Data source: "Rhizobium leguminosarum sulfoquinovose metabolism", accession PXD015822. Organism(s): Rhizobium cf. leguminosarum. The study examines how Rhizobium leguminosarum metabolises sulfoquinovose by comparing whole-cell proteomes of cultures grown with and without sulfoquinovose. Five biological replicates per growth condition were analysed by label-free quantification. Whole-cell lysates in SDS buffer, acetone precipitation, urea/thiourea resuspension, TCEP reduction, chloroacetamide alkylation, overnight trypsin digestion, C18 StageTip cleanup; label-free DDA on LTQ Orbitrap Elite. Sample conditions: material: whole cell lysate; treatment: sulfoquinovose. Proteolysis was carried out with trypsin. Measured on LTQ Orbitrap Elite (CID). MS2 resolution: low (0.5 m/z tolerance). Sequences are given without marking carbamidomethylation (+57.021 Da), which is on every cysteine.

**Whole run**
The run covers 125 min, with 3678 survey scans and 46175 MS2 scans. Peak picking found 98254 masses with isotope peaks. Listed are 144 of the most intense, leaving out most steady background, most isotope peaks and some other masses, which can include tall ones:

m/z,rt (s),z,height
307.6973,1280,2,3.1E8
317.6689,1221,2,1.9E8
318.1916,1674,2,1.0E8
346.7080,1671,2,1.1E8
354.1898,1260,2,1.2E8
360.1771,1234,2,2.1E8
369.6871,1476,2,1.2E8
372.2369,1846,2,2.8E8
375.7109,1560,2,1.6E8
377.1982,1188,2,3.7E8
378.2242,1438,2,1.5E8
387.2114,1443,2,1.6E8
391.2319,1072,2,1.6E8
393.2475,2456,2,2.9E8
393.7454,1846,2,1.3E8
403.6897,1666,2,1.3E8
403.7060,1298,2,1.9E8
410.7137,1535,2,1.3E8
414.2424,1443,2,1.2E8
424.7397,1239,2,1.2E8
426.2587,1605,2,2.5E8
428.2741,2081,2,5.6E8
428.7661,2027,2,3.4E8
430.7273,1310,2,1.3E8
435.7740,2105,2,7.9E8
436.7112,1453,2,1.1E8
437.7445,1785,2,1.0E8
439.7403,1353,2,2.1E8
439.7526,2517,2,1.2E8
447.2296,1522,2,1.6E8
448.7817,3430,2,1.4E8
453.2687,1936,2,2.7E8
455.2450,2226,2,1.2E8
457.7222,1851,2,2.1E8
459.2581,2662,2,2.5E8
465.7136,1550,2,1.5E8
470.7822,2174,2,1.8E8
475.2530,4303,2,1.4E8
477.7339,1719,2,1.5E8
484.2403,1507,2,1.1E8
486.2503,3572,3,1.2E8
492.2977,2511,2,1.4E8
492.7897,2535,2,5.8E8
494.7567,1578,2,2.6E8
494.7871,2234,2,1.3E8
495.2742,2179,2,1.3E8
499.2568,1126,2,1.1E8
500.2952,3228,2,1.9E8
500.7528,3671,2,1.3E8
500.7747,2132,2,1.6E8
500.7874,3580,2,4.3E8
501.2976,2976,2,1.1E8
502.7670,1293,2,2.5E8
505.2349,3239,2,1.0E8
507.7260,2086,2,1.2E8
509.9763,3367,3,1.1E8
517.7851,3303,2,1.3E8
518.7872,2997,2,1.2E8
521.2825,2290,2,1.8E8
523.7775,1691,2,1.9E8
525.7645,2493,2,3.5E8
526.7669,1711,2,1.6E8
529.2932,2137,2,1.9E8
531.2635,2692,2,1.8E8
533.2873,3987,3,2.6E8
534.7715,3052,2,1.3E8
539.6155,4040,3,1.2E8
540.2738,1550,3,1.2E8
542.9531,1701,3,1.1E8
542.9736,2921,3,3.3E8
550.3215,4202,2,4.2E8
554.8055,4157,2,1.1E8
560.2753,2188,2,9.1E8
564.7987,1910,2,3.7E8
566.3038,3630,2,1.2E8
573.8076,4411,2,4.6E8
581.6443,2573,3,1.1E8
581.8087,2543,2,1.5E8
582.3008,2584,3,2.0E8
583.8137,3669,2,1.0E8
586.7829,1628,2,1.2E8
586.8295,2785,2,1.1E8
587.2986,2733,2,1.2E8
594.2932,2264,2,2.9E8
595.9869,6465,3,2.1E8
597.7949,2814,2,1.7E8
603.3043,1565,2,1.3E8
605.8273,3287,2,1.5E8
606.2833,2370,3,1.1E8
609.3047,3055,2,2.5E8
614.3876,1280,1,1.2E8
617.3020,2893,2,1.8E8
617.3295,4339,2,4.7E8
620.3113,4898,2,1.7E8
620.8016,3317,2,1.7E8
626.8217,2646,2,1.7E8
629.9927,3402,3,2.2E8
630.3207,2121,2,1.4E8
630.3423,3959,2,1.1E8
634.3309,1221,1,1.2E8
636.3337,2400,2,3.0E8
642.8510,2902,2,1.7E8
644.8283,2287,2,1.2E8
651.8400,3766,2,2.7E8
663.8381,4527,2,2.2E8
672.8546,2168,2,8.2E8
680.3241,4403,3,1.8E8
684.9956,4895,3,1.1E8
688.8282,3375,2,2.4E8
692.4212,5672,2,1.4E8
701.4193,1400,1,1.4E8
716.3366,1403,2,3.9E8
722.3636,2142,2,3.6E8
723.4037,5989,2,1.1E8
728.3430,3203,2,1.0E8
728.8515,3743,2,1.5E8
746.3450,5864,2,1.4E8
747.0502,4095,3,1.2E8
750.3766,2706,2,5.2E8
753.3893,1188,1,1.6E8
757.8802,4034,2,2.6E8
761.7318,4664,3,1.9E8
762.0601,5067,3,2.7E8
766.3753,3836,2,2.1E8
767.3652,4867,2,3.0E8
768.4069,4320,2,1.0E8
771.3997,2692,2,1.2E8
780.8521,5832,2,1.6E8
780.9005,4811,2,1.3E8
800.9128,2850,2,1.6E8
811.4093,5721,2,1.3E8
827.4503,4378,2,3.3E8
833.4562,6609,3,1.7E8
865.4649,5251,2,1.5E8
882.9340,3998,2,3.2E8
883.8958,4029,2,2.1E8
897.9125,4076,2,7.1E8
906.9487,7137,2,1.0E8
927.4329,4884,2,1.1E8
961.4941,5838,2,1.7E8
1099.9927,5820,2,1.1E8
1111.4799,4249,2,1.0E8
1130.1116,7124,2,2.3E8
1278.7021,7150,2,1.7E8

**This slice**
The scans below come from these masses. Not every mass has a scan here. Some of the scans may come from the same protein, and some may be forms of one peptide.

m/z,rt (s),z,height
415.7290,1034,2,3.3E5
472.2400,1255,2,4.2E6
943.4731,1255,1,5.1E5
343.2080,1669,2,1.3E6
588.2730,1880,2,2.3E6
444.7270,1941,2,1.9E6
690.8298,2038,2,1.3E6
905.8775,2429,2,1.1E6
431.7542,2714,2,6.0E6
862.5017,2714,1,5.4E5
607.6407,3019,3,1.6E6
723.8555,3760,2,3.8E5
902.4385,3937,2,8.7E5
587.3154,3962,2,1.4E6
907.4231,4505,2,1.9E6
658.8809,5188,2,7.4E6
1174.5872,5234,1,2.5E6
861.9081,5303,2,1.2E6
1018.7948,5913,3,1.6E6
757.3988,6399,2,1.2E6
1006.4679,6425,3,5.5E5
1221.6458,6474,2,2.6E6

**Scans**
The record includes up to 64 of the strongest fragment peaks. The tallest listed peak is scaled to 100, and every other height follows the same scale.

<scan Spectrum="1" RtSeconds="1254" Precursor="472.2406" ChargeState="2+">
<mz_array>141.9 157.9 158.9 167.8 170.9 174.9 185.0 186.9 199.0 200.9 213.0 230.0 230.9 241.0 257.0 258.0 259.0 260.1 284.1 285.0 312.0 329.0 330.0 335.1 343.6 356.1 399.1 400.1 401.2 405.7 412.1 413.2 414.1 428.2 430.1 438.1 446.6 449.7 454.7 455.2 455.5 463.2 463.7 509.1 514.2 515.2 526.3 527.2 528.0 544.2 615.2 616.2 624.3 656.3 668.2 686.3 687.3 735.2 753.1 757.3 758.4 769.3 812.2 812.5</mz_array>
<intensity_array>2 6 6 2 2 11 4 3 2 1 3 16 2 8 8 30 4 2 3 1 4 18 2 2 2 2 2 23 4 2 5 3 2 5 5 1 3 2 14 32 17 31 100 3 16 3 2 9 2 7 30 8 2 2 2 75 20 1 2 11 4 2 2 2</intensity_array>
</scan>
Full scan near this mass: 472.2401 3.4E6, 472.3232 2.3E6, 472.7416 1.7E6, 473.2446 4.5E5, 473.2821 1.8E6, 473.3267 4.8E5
Labelled peaks: 174.9 -> y1 +R, 400.1 -> y3 +PQ, 514.2 -> y4 +N, 615.2 -> y5 +T, 686.3 -> y6 +A, 343.6 -> y6^2+, 757.3 -> y7 +A, 258.0 -> b2 +WA, 329.0 -> b3 +A, 430.1 -> b4 +T, 544.2 -> b5 +N, 769.3 -> b7 +PQ, 241.0 -> b2-NH3, 412.1 -> b4-H2O, 527.2 -> b5-NH3, 230.0 -> a2, 463.2 -> p-H2O^2+, 401.2 -> y3 isotope, 515.2 -> y4 isotope, 528.0 -> b5-NH3 isotope, 616.2 -> y5 isotope, 687.3 -> y6 isotope, 758.4 -> y7 isotope
Putative IDs:
1) WAATNPQR, probability 99%
Protein: methylmalonate-semialdehyde dehydrogenase (CoA acylating) (A4U53_34045, A0A179BCQ9, Rhizobium leguminosarum)

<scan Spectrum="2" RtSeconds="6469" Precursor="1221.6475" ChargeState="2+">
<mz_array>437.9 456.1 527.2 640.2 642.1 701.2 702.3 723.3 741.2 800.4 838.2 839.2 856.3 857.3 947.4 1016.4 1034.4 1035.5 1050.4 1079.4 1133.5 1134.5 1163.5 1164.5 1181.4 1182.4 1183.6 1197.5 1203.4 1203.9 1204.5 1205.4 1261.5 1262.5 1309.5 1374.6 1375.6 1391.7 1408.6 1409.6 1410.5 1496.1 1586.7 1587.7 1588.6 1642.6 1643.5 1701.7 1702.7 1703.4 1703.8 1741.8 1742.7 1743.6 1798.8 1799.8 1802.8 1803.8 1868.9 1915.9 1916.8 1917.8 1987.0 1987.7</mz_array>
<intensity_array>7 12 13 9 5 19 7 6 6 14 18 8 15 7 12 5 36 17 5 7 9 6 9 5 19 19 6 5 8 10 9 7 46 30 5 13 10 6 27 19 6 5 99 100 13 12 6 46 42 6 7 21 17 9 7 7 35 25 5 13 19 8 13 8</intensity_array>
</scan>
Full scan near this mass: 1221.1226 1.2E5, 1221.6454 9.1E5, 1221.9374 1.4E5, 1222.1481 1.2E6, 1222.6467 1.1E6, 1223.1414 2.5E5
Labelled peaks: 456.1 -> y4, 701.2 -> y7 +GST, 800.4 -> y8 +V, 947.4 -> y9 +F, 1034.4 -> y10 +S, 1133.5 -> y11 +V, 1204.5 -> y12 +A, 1261.5 -> y13 +G, 1374.6 -> y14 +I, 1586.7 -> y16 +PD, 1701.7 -> y17 +D, 1802.8 -> y18 +T, 1915.9 -> y19 +L, 527.2 -> b6, 640.2 -> b7 +L, 741.2 -> b8 +T, 856.3 -> b9 +D, 1181.4 -> b12 +PDI, 1309.5 -> b14 +GA, 1408.6 -> b15 +V, 1642.6 -> b17 +SF, 1741.8 -> b18 +V, 1798.8 -> b19 +G, 1987.0 -> b21 +ST, 1016.4 -> y10-H2O, 723.3 -> b8-H2O, 838.2 -> b9-H2O, 1050.4 -> b11-H2O, 1163.5 -> b12-H2O, 1868.9 -> b20-NH3, 702.3 -> y7 isotope, 839.2 -> b9-H2O isotope, 857.3 -> b9 isotope, 1035.5 -> y10 isotope, 1134.5 -> y11 isotope, 1205.4 -> y12 isotope, 1262.5 -> y13 isotope, 1375.6 -> y14 isotope, 1409.6 -> b15 isotope, 1587.7 -> y16 isotope, 1643.5 -> b17 isotope, 1702.7 -> y17 isotope, 1742.7 -> b18 isotope, 1799.8 -> b19 isotope, 1803.8 -> y18 isotope, 1916.8 -> y19 isotope
Putative IDs:
1) GAVDAILTDPDIGAVSFVGSTPIAR, probability 99%
Protein: methylmalonate-semialdehyde dehydrogenase (CoA acylating) (A4U53_34045, A0A179BCQ9, Rhizobium leguminosarum)

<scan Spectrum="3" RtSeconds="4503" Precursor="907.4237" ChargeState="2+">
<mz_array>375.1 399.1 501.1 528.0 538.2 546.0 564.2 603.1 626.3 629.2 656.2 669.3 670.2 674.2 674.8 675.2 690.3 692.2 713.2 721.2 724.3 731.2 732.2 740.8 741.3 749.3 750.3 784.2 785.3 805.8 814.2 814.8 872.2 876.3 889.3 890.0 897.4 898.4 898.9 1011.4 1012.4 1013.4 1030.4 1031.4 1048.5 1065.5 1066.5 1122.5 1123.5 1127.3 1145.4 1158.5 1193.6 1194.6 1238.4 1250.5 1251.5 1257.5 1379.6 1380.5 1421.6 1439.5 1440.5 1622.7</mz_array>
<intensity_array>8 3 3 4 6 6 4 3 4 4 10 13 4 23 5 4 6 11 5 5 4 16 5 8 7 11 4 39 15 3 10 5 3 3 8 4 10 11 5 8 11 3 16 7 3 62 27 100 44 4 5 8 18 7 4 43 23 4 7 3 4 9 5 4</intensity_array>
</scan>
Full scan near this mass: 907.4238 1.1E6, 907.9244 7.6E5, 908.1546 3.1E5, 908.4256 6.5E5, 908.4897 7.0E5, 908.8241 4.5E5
Labelled peaks: 375.1 -> y3 +SIR, 538.2 -> y4 +Y, 669.3 -> y5 +M, 784.2 -> y6 +D, 897.4 -> y7 +I, 1065.5 -> y9 +PA, 1122.5 -> y10 +G, 1193.6 -> y11 +A, 1250.5 -> y12 +G, 1379.6 -> y13 +E, 690.3 -> y13^2+, 740.8 -> y14^2+ +T, 814.2 -> y15^2+ +F, 564.2 -> b5, 692.2 -> b7 +GA, 749.3 -> b8 +G, 1030.4 -> b11 +PAI, 1145.4 -> b12 +D, 1439.5 -> b14 +MY, 1048.5 -> y9-NH3, 546.0 -> b5-H2O, 603.1 -> b6-H2O, 674.2 -> b7-H2O, 731.2 -> b8-H2O, 1012.4 -> b11-H2O, 1421.6 -> b14-H2O, 889.3 -> a10, 898.4 -> p-H2O^2+, 670.2 -> y5 isotope, 732.2 -> b8-H2O isotope, 750.3 -> b8 isotope, 785.3 -> y6 isotope, 1013.4 -> b11-H2O isotope, 1031.4 -> b11 isotope, 1066.5 -> y9 isotope, 1123.5 -> y10 isotope, 1194.6 -> y11 isotope, 1251.5 -> y12 isotope, 1380.5 -> y13 isotope, 1440.5 -> b14 isotope
Putative IDs:
1) GEFTEGAGPAIDMYSIR, probability 99%
Protein: methylmalonate-semialdehyde dehydrogenase (CoA acylating) (A4U53_34045, A0A179BCQ9, Rhizobium leguminosarum)

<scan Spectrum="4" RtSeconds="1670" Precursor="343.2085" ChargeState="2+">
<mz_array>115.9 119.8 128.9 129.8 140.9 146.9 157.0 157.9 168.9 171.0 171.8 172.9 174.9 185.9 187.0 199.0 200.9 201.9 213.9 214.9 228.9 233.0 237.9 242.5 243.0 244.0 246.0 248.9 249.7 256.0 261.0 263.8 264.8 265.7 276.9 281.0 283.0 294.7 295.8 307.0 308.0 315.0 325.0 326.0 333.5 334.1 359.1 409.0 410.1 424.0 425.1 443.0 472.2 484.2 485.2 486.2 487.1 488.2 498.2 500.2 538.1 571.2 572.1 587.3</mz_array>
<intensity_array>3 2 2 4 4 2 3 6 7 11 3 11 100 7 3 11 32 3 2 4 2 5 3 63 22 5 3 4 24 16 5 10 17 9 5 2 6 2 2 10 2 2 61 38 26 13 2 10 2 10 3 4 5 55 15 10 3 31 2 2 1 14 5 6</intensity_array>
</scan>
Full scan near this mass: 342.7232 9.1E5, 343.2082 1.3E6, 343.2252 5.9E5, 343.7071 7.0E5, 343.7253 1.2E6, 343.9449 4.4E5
Labelled peaks: none
Putative IDs: no reliable match

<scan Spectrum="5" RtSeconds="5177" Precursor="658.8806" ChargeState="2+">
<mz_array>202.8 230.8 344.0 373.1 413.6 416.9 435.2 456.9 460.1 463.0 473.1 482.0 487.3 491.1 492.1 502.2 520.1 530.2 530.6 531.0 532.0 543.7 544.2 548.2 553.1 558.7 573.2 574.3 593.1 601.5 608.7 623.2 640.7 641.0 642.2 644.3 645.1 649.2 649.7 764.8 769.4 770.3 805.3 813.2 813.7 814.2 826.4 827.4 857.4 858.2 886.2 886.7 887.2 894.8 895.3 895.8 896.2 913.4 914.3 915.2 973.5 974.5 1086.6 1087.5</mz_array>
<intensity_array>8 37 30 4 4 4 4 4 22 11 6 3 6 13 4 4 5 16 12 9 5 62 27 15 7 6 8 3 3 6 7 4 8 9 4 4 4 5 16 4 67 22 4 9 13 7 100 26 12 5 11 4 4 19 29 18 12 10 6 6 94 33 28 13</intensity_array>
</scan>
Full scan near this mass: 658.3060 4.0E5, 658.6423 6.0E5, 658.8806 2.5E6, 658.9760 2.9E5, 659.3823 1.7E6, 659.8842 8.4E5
Labelled peaks: 373.1 -> y3 +VVR, 460.1 -> y4 +S, 573.2 -> y5 +L, 769.4 -> y7 +PV, 826.4 -> y8 +G, 413.6 -> y8^2+, 973.5 -> y9 +F, 487.3 -> y9^2+, 1086.6 -> y10 +I, 543.7 -> y10^2+, 230.8 -> b2 +TE, 344.0 -> b3 +I, 491.1 -> b4 +F, 548.2 -> b5 +G, 857.4 -> b8 +PVL, 473.1 -> b4-H2O, 530.2 -> b5-H2O, 520.1 -> a5, 649.7 -> p-H2O^2+, 492.1 -> b4 isotope, 574.3 -> y5 isotope, 770.3 -> y7 isotope, 827.4 -> y8 isotope, 858.2 -> b8 isotope, 974.5 -> y9 isotope, 1087.5 -> y10 isotope
Putative IDs:
1) TEIFGPVLSVVR, probability 99%
Protein: methylmalonate-semialdehyde dehydrogenase (CoA acylating) (A4U53_34045, A0A179BCQ9, Rhizobium leguminosarum)

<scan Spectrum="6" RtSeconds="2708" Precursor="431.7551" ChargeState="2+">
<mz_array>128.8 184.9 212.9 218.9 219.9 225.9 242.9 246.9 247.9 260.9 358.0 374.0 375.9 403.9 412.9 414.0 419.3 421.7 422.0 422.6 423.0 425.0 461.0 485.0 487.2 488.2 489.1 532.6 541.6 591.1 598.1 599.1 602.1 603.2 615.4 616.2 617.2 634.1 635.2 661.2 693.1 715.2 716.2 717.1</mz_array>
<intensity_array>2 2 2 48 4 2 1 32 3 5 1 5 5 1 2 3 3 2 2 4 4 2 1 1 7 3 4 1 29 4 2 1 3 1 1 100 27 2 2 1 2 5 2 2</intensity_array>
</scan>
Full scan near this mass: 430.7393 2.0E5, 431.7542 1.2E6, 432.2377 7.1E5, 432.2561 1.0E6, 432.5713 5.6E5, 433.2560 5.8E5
Labelled peaks: 260.9 -> y2 +NK, 374.0 -> y3 +L, 487.2 -> y4 +L, 616.2 -> y5 +E, 715.2 -> y6 +V, 246.9 -> b2 +FV, 375.9 -> b3 +E, 489.1 -> b4 +L, 602.1 -> b5 +L, 218.9 -> a2, 422.6 -> p-H2O^2+, 488.2 -> y4 isotope, 603.2 -> b5 isotope, 617.2 -> y5 isotope
Putative IDs:
1) FVELLNK, probability 99%
Protein: methylmalonate-semialdehyde dehydrogenase (CoA acylating) (A4U53_34045, A0A179BCQ9, Rhizobium leguminosarum)

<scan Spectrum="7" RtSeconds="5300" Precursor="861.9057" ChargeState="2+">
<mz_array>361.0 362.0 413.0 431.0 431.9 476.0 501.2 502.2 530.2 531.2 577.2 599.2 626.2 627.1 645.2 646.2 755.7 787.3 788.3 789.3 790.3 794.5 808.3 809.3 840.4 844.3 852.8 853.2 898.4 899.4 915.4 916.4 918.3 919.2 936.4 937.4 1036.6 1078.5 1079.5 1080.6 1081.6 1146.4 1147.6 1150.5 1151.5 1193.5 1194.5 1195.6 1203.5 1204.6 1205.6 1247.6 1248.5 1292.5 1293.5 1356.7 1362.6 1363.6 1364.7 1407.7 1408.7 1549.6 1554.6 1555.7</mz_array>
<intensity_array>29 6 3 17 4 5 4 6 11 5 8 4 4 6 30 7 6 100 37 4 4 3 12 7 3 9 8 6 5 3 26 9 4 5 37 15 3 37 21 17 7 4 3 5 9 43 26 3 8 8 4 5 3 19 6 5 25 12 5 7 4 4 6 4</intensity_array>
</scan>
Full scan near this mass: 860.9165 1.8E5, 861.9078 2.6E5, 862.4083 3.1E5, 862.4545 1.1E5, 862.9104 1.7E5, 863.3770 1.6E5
Labelled peaks: 361.0 -> y2 +WR, 476.0 -> y3 +D, 577.2 -> y4 +T, 787.3 -> y6 +PL, 915.4 -> y7 +Q, 1078.5 -> y8 +Y, 1193.5 -> y9 +D, 1292.5 -> y10 +V, 1407.7 -> y11 +D, 1554.6 -> y12 +F, 431.0 -> b4, 530.2 -> b5 +V, 645.2 -> b6 +D, 808.3 -> b7 +Y, 936.4 -> b8 +Q, 1146.4 -> b10 +PL, 1247.6 -> b11 +T, 1362.6 -> b12 +D, 898.4 -> y7-NH3, 627.1 -> b6-H2O, 918.3 -> b8-H2O, 919.2 -> b8-NH3, 502.2 -> a5, 852.8 -> p-H2O^2+, 362.0 -> y2 isotope, 431.9 -> b4 isotope, 531.2 -> b5 isotope, 646.2 -> b6 isotope, 788.3 -> y6 isotope, 809.3 -> b7 isotope, 899.4 -> y7-NH3 isotope, 916.4 -> y7 isotope, 937.4 -> b8 isotope, 1079.5 -> y8 isotope, 1194.5 -> y9 isotope, 1248.5 -> b11 isotope, 1293.5 -> y10 isotope, 1363.6 -> b12 isotope, 1408.7 -> y11 isotope, 1555.7 -> y12 isotope
Putative IDs:
1) PAFDVDYQPLTDWR, probability 99%
Protein: Xanthine dehydrogenase small subunit (xdhA, A0A7Y2RA81, Rhizobium laguerreae)

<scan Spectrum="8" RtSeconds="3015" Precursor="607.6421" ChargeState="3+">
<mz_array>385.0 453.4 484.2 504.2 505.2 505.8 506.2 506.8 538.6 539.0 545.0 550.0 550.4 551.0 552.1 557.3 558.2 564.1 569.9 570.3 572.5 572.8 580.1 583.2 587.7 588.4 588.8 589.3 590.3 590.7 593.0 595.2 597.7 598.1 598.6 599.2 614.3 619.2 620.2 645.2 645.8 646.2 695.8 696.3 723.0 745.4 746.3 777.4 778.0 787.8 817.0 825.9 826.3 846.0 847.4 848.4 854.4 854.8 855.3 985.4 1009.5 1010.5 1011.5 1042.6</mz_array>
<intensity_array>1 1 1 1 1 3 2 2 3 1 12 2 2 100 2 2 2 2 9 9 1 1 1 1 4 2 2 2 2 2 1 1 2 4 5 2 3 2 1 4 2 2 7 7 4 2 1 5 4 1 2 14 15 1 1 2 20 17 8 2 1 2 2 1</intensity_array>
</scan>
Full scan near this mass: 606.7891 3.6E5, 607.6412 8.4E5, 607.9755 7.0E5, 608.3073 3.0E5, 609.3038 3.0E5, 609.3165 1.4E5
Labelled peaks: 557.3 -> y5, 614.3 -> y6 +G, 745.4 -> y7 +M, 587.7 -> y11^2+, 695.8 -> y13^2+ +TD, 777.4 -> y14^2+ +Y, 826.3 -> y15^2+ +P, 551.0 -> y15^3+, 854.4 -> y16^2+ +G, 570.3 -> y16^3+, 545.0 -> y15-H2O^3+, 746.3 -> y7 isotope
Putative IDs:
1) IGPYTDDKADMGPLVTK, probability 99%
Protein: methylmalonate-semialdehyde dehydrogenase (CoA acylating) (A4U53_34045, A0A179BCQ9, Rhizobium leguminosarum)

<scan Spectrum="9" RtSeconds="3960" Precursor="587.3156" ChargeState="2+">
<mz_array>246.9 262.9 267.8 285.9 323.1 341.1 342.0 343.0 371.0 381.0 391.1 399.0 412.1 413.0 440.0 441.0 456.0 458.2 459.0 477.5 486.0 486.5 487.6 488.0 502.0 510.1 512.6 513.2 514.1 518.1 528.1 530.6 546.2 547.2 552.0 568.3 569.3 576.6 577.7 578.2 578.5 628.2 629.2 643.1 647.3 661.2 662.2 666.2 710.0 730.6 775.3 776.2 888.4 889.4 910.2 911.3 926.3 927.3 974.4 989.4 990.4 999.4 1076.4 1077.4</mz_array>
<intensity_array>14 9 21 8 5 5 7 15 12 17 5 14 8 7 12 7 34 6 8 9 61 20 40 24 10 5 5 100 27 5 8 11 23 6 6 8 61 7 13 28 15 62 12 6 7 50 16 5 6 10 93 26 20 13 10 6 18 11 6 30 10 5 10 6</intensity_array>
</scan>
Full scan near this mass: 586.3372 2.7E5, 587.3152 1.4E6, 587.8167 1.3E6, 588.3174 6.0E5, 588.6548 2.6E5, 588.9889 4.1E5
Labelled peaks: 513.2 -> y4, 628.2 -> y5 +D, 775.3 -> y6 +F, 888.4 -> y7 +L, 989.4 -> y8 +T, 1076.4 -> y9 +S, 399.0 -> b4, 546.2 -> b5 +F, 661.2 -> b6 +D, 999.4 -> b9 +PLQ, 381.0 -> b4-H2O, 528.1 -> b5-H2O, 643.1 -> b6-H2O, 518.1 -> a5, 578.2 -> p-H2O^2+, 514.1 -> y4 isotope, 547.2 -> b5 isotope, 629.2 -> y5 isotope, 662.2 -> b6 isotope, 776.2 -> y6 isotope, 889.4 -> y7 isotope, 990.4 -> y8 isotope, 1077.4 -> y9 isotope
Putative IDs:
1) PSTLFDPLQR, probability 99%
Protein: Xanthine dehydrogenase small subunit (xdhA, A0A7Y2RA81, Rhizobium laguerreae)

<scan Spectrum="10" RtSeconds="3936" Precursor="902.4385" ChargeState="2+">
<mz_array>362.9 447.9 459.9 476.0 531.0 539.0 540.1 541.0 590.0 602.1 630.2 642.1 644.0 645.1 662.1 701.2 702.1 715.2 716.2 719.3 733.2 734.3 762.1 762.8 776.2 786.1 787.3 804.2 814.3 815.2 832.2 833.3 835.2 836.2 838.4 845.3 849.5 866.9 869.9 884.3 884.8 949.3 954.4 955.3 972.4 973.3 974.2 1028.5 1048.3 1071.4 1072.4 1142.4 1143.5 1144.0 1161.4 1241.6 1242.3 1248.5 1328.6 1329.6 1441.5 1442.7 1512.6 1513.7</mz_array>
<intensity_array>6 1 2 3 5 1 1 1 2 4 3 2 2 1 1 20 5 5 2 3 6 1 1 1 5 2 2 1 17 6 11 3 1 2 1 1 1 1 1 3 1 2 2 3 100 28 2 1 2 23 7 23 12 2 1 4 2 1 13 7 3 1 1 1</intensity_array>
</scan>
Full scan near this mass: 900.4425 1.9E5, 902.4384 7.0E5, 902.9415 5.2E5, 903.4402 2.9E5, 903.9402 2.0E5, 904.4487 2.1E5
Labelled peaks: 719.3 -> y6, 776.2 -> y7 +G, 972.4 -> y9 +PV, 1071.4 -> y10 +V, 1142.4 -> y11 +A, 1241.6 -> y12 +V, 1328.6 -> y13 +S, 1441.5 -> y14 +I, 362.9 -> b3 +CMA, 476.0 -> b4 +I, 733.2 -> b7 +SVA, 832.2 -> b8 +V, 701.2 -> y6-H2O, 955.3 -> y9-NH3, 715.2 -> b7-H2O, 814.3 -> b8-H2O, 716.2 -> b7-H2O isotope, 734.3 -> b7 isotope, 815.2 -> b8-H2O isotope, 833.3 -> b8 isotope, 973.3 -> y9 isotope, 1072.4 -> y10 isotope, 1143.5 -> y11 isotope, 1329.6 -> y13 isotope, 1442.7 -> y14 isotope
Putative IDs:
1) CMAISVAVPVGEETANR, probability 99%
Protein: methylmalonate-semialdehyde dehydrogenase (CoA acylating) (A4U53_34045, A0A179BCQ9, Rhizobium leguminosarum)

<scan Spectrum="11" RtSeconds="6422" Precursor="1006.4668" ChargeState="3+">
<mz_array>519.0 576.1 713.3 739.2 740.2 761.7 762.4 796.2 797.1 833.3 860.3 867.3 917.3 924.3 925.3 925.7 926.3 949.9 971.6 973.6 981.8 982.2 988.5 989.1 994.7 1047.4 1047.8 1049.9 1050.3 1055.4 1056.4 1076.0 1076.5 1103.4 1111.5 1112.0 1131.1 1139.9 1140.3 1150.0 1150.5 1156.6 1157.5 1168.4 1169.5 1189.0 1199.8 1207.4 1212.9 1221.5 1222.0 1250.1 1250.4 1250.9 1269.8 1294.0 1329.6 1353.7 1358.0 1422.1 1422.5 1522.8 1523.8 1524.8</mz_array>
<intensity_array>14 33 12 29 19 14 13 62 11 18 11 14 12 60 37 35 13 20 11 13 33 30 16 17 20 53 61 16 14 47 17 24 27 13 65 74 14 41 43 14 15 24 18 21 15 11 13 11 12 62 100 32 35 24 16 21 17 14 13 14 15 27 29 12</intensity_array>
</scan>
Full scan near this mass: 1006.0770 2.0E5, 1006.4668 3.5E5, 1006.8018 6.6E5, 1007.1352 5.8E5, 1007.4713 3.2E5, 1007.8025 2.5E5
Labelled peaks: 519.0 -> y5, 576.1 -> y6 +G, 739.2 -> y7 +Y, 796.2 -> y8 +G, 867.3 -> y9 +A, 924.3 -> y10 +G, 1055.4 -> y11 +M, 1168.4 -> y12 +L, 1353.7 -> y14 +NA, 762.4 -> y16^2+ +AV, 833.3 -> b15^2+, 925.7 -> b17^2+ +NA, 981.8 -> b18^2+ +L, 1047.8 -> b19^2+ +M, 1076.0 -> b20^2+ +G, 1112.0 -> b21^2+ +A, 1140.3 -> b22^2+ +G, 1222.0 -> b23^2+ +Y, 1250.4 -> b24^2+ +G, 1294.0 -> b25^2+ +S, 1358.0 -> b27^2+ +AG, 1422.5 -> b28^2+ +E, 1131.1 -> b22-H2O^2+ or y23-NH3^2+, 797.1 -> y8 isotope, 1056.4 -> y11 isotope, 1169.5 -> y12 isotope
Putative IDs:
1) NHMIIMPDADLDQAVNALMGAGYGSAGER, probability 99%
Protein: methylmalonate-semialdehyde dehydrogenase (CoA acylating) (A4U53_34045, A0A179BCQ9, Rhizobium leguminosarum)

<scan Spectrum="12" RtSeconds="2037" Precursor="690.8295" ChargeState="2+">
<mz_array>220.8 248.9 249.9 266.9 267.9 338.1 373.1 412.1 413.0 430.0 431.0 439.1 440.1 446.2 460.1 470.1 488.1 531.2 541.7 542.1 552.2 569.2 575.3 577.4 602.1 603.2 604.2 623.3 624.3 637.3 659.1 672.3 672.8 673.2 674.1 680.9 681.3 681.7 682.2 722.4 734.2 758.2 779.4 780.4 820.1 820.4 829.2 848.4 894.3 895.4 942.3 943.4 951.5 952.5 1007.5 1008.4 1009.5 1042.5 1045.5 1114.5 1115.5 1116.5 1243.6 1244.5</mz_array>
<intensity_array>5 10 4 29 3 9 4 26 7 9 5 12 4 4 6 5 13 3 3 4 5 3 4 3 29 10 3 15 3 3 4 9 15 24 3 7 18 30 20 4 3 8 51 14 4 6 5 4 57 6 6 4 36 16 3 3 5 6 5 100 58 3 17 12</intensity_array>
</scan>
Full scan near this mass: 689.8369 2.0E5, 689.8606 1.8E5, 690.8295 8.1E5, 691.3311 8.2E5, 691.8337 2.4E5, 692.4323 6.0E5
Labelled peaks: 439.1 -> y3 +YTR, 552.2 -> y4 +I, 623.3 -> y5 +A, 722.4 -> y6 +V, 779.4 -> y7 +G, 894.3 -> y8 +N[Deamidated], 951.5 -> y9 +G, 1114.5 -> y10 +Y, 1243.6 -> y11 +E, 266.9 -> b2 +HE, 430.0 -> b3 +Y, 602.1 -> b5 +GN[Deamidated], 659.1 -> b6 +G, 758.2 -> b7 +V, 829.2 -> b8 +A, 942.3 -> b9 +I, 248.9 -> b2-H2O, 412.1 -> b3-H2O, 681.7 -> p-H2O^2+, 413.0 -> b3-H2O isotope, 440.1 -> y3 isotope, 603.2 -> b5 isotope, 624.3 -> y5 isotope, 780.4 -> y7 isotope, 895.4 -> y8 isotope, 943.4 -> b9 isotope, 952.5 -> y9 isotope, 1115.5 -> y10 isotope, 1244.5 -> y11 isotope
Putative IDs:
1) HEYGN[Deamidated]GVAIYTR, probability 98%
Protein: methylmalonate-semialdehyde dehydrogenase (CoA acylating) (A4U53_34045, A0A179BCQ9, Rhizobium leguminosarum)

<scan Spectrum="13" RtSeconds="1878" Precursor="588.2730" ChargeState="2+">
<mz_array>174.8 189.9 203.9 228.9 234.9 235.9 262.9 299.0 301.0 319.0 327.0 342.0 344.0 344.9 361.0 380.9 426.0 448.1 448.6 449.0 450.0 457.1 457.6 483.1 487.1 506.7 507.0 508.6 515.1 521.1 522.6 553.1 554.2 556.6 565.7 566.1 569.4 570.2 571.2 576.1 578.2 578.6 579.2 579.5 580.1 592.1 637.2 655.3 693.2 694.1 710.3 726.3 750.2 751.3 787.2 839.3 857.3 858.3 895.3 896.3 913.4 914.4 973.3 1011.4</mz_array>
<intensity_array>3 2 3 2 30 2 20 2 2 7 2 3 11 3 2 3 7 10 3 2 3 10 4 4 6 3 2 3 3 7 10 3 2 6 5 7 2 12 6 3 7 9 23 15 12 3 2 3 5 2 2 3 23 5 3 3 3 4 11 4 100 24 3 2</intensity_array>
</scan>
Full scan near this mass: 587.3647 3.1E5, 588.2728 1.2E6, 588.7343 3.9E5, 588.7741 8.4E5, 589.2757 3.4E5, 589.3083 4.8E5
Labelled peaks: 203.9 -> y2 +GK, 319.0 -> y3 +N[Deamidated], 450.0 -> y4 +M, 521.1 -> y5 +A, 592.1 -> y6 +A, 693.2 -> y7 +T, 750.2 -> y8 +G, 913.4 -> y9 +Y, 457.1 -> y9^2+, 506.7 -> y10^2+ +V, 262.9 -> b2 +YV, 426.0 -> b3 +Y, 483.1 -> b4 +G, 655.3 -> b6 +TA, 726.3 -> b7 +A, 857.3 -> b8 +M, 301.0 -> y3-H2O, 895.3 -> y9-H2O, 448.1 -> y9-H2O^2+, 566.1 -> b5-H2O, 637.2 -> b6-H2O, 839.3 -> b8-H2O, 234.9 -> a2, 579.2 -> p-H2O^2+, 694.1 -> y7 isotope, 751.3 -> y8 isotope, 914.4 -> y9 isotope
Putative IDs:
1) YVYGTAAMN[Deamidated]GK, probability 98%
Protein: methylmalonate-semialdehyde dehydrogenase (CoA acylating) (A4U53_34045, A0A179BCQ9, Rhizobium leguminosarum)

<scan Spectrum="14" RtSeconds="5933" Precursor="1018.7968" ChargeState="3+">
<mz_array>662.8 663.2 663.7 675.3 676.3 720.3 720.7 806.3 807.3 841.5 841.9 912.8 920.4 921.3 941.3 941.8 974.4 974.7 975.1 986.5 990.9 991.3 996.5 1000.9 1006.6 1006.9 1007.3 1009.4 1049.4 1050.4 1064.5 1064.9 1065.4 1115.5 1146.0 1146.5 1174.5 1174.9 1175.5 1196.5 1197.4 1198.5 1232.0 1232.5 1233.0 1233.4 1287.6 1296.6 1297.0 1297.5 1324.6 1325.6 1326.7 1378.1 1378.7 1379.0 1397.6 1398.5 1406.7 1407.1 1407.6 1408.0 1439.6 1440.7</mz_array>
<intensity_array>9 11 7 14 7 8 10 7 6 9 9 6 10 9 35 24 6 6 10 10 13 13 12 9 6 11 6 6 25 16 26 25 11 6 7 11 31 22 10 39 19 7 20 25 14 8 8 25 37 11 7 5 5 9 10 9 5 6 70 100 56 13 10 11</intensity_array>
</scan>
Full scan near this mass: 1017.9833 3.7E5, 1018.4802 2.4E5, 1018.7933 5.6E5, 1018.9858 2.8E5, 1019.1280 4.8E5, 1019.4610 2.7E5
Labelled peaks: 996.5 -> y8, 1232.5 -> y10 +HV, 912.8 -> y15^2+, 941.3 -> y16^2+ +G, 991.3 -> y17^2+ +V, 1064.5 -> y18^2+ +F, 1146.5 -> y19^2+ +Y, 1174.5 -> y20^2+ +G, 1232.0 -> y21^2+ +D, 1297.0 -> y22^2+ +E, 1378.1 -> y23^2+ +Y, 1407.1 -> y24^2+ +G, 1287.6 -> y22-H2O^2+, 1397.6 -> y24-H2O^2+
Putative IDs:
1) LQGYEDGYFVGGCLFDHVTPEMDIYK picked at isotope +1, probability 90%
Protein: methylmalonate-semialdehyde dehydrogenase (CoA acylating) (A4U53_34045, A0A179BCQ9, Rhizobium leguminosarum)

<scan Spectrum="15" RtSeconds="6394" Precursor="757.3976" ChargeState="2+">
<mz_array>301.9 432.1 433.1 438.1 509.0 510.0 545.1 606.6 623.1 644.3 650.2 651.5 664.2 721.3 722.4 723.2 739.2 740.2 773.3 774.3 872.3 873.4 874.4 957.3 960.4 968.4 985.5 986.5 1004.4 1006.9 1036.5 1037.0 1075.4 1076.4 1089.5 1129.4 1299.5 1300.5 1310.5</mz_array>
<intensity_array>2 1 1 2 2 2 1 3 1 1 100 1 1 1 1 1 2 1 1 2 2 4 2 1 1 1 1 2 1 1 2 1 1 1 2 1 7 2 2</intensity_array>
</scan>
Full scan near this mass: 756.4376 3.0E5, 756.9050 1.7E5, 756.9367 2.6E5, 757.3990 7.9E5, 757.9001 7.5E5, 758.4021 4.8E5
Labelled peaks: 438.1 -> y4, 1299.5 -> y11, 650.2 -> y11^2+, 1310.5 -> b11, 1300.5 -> y11 isotope
Putative IDs:
1) TLPLEDFFIAYGK, probability 90%
Protein: Xanthine dehydrogenase small subunit (xdhA, A0A7Y2RA81, Rhizobium laguerreae)

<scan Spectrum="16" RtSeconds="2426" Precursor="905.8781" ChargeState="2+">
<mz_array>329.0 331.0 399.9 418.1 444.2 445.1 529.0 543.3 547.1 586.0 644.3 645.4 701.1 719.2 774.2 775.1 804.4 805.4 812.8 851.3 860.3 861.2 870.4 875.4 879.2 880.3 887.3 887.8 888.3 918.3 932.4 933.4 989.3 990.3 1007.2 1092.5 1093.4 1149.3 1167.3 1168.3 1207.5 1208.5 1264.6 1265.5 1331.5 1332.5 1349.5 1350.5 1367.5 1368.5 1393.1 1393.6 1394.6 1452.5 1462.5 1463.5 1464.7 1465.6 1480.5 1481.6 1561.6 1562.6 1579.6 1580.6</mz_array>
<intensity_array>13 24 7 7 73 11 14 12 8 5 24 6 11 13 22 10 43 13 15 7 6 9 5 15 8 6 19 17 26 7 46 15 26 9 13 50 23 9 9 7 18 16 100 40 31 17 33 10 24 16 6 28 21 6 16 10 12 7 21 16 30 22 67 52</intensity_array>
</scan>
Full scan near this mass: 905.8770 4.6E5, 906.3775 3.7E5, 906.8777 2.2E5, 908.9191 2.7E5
Labelled peaks: 444.2 -> y4, 543.3 -> y5 +V, 644.3 -> y6 +T, 804.4 -> y7 +C, 875.4 -> y8 +A, 932.4 -> y9 +G, 1092.5 -> y10 +C, 1207.5 -> y11 +D, 1264.6 -> y12 +G, 1393.6 -> y13 +E, 1464.7 -> y14 +A, 812.8 -> y15^2+ +C, 418.1 -> b4, 547.1 -> b5 +E, 719.2 -> b7 +GD, 879.2 -> b8 +C, 1007.2 -> b10 +GA, 1167.3 -> b11 +C, 1367.5 -> b13 +TV, 1480.5 -> b14 +L, 1579.6 -> b15 +V, 329.0 -> b3-H2O, 701.1 -> b7-H2O, 861.2 -> b8-H2O, 918.3 -> b9-H2O, 989.3 -> b10-H2O, 1149.3 -> b11-H2O, 1349.5 -> b13-H2O, 1462.5 -> b14-H2O, 1561.6 -> b15-H2O, 851.3 -> a8, 1452.5 -> a14, 445.1 -> y4 isotope, 645.4 -> y6 isotope, 805.4 -> y7 isotope, 880.3 -> b8 isotope, 933.4 -> y9 isotope, 990.3 -> b10-H2O isotope, 1093.4 -> y10 isotope, 1168.3 -> b11 isotope, 1208.5 -> y11 isotope, 1265.5 -> y12 isotope, 1350.5 -> b13-H2O isotope, 1368.5 -> b13 isotope, 1394.6 -> y13 isotope, 1463.5 -> b14-H2O isotope, 1465.6 -> y14 isotope, 1481.6 -> b14 isotope, 1562.6 -> b15-H2O isotope, 1580.6 -> b15 isotope
Putative IDs:
1) EGCAEGDCGACTVLVGR, probability 99%
Protein: Xanthine dehydrogenase small subunit (xdhA, A0A7Y2RA81, Rhizobium laguerreae)

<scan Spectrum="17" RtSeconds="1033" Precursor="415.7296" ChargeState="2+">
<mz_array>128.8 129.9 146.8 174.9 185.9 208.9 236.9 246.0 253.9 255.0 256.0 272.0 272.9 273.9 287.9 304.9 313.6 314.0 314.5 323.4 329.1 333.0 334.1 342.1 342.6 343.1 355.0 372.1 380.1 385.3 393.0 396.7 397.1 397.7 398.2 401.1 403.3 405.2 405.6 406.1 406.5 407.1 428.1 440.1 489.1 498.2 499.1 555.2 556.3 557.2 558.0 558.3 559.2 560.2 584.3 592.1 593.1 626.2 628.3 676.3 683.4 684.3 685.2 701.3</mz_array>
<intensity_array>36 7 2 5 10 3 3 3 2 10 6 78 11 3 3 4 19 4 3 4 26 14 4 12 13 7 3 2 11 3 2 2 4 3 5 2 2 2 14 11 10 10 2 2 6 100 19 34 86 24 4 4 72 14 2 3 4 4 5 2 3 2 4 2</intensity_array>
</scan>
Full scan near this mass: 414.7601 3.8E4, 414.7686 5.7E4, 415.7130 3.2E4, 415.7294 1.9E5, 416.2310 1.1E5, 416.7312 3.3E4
Labelled peaks: none
Putative IDs: no peptide assigned

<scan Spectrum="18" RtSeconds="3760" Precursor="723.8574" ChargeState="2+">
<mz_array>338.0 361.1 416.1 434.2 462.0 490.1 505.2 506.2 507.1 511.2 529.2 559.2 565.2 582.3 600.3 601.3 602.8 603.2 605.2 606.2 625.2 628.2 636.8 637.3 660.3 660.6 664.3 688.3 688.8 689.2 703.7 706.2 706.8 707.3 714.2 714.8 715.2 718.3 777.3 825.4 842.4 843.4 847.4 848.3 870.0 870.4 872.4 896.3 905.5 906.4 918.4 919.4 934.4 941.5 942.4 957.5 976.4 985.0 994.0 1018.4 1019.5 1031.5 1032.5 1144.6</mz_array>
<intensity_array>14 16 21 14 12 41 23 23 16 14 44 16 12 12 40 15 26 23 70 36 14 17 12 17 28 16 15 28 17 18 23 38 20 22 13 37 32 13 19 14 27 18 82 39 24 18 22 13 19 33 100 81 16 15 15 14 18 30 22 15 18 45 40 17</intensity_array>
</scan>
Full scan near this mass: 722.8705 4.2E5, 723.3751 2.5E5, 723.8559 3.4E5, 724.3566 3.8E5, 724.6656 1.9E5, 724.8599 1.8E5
Labelled peaks: 361.1 -> y3 +ADR, 490.1 -> y4 +E, 605.2 -> y5 +D, 718.3 -> y6 +L, 847.4 -> y7 +E, 918.4 -> y8 +A, 1031.5 -> y9 +L, 1144.6 -> y10 +I, 636.8 -> y11^2+ +Q, 416.1 -> b4, 529.2 -> b5 +L, 600.3 -> b6 +A, 842.4 -> b8 +EL, 957.5 -> b9 +D, 511.2 -> b5-H2O, 582.3 -> b6-H2O, 825.4 -> b8-NH3, 714.8 -> p-H2O^2+, 601.3 -> b6 isotope, 606.2 -> y5 isotope, 843.4 -> b8 isotope, 848.3 -> y7 isotope
Putative IDs:
1) SSQILAELDEADR, probability 99%
Protein: HTH-type transcriptional regulator TtuA (A4U53_12615, A0A179BY63, Rhizobium leguminosarum)

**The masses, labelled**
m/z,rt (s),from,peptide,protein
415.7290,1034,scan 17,unknown,-
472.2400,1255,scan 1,WAATNPQR,methylmalonate-semialdehyde dehydrogenase (CoA acylating) (A0A179BCQ9)
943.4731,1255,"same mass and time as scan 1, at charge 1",WAATNPQR,methylmalonate-semialdehyde dehydrogenase (CoA acylating) (A0A179BCQ9)
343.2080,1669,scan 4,unknown,-
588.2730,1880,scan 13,YVYGTAAMN[Deamidated]GK,methylmalonate-semialdehyde dehydrogenase (CoA acylating) (A0A179BCQ9)
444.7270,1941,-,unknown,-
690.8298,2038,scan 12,HEYGN[Deamidated]GVAIYTR,methylmalonate-semialdehyde dehydrogenase (CoA acylating) (A0A179BCQ9)
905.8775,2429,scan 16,EGCAEGDCGACTVLVGR,xdhA
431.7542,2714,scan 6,FVELLNK,methylmalonate-semialdehyde dehydrogenase (CoA acylating) (A0A179BCQ9)
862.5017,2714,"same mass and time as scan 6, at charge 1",FVELLNK,methylmalonate-semialdehyde dehydrogenase (CoA acylating) (A0A179BCQ9)
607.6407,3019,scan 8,IGPYTDDKADMGPLVTK,methylmalonate-semialdehyde dehydrogenase (CoA acylating) (A0A179BCQ9)
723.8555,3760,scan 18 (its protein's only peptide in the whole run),SSQILAELDEADR,HTH-type transcriptional regulator TtuA (A0A179BY63) (rests on one peptide)
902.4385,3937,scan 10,CMAISVAVPVGEETANR,methylmalonate-semialdehyde dehydrogenase (CoA acylating) (A0A179BCQ9)
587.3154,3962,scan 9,PSTLFDPLQR,xdhA
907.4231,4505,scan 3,GEFTEGAGPAIDMYSIR,methylmalonate-semialdehyde dehydrogenase (CoA acylating) (A0A179BCQ9)
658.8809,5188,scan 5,TEIFGPVLSVVR,methylmalonate-semialdehyde dehydrogenase (CoA acylating) (A0A179BCQ9)
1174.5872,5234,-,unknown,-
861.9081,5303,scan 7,PAFDVDYQPLTDWR,xdhA
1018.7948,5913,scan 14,LQGYEDGYFVGGCLFDHVTPEMDIYK picked at isotope +1,methylmalonate-semialdehyde dehydrogenase (CoA acylating) (A0A179BCQ9)
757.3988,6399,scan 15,TLPLEDFFIAYGK,xdhA
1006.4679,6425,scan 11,NHMIIMPDADLDQAVNALMGAGYGSAGER,methylmalonate-semialdehyde dehydrogenase (CoA acylating) (A0A179BCQ9)
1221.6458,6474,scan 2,GAVDAILTDPDIGAVSFVGSTPIAR,methylmalonate-semialdehyde dehydrogenase (CoA acylating) (A0A179BCQ9)

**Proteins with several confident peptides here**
- Scans 1, 2, 3, 5, 6, 8, 10, 11, 12, 13 and 14: 11 peptides of methylmalonate-semialdehyde dehydrogenase (CoA acylating) (A4U53_34045, A0A179BCQ9, Rhizobium leguminosarum). These scans cover residues 57-64, 72-78, 121-137, 207-242, 252-297, 311-327, 356-393 and 407-418 of its 498 residues.
- Scans 7, 9, 15 and 16: 4 peptides of Xanthine dehydrogenase small subunit (xdhA, A0A7Y2RA81, Rhizobium laguerreae). These scans cover residues 40-56, 165-174, 336-348 and 440-453 of its 488 residues.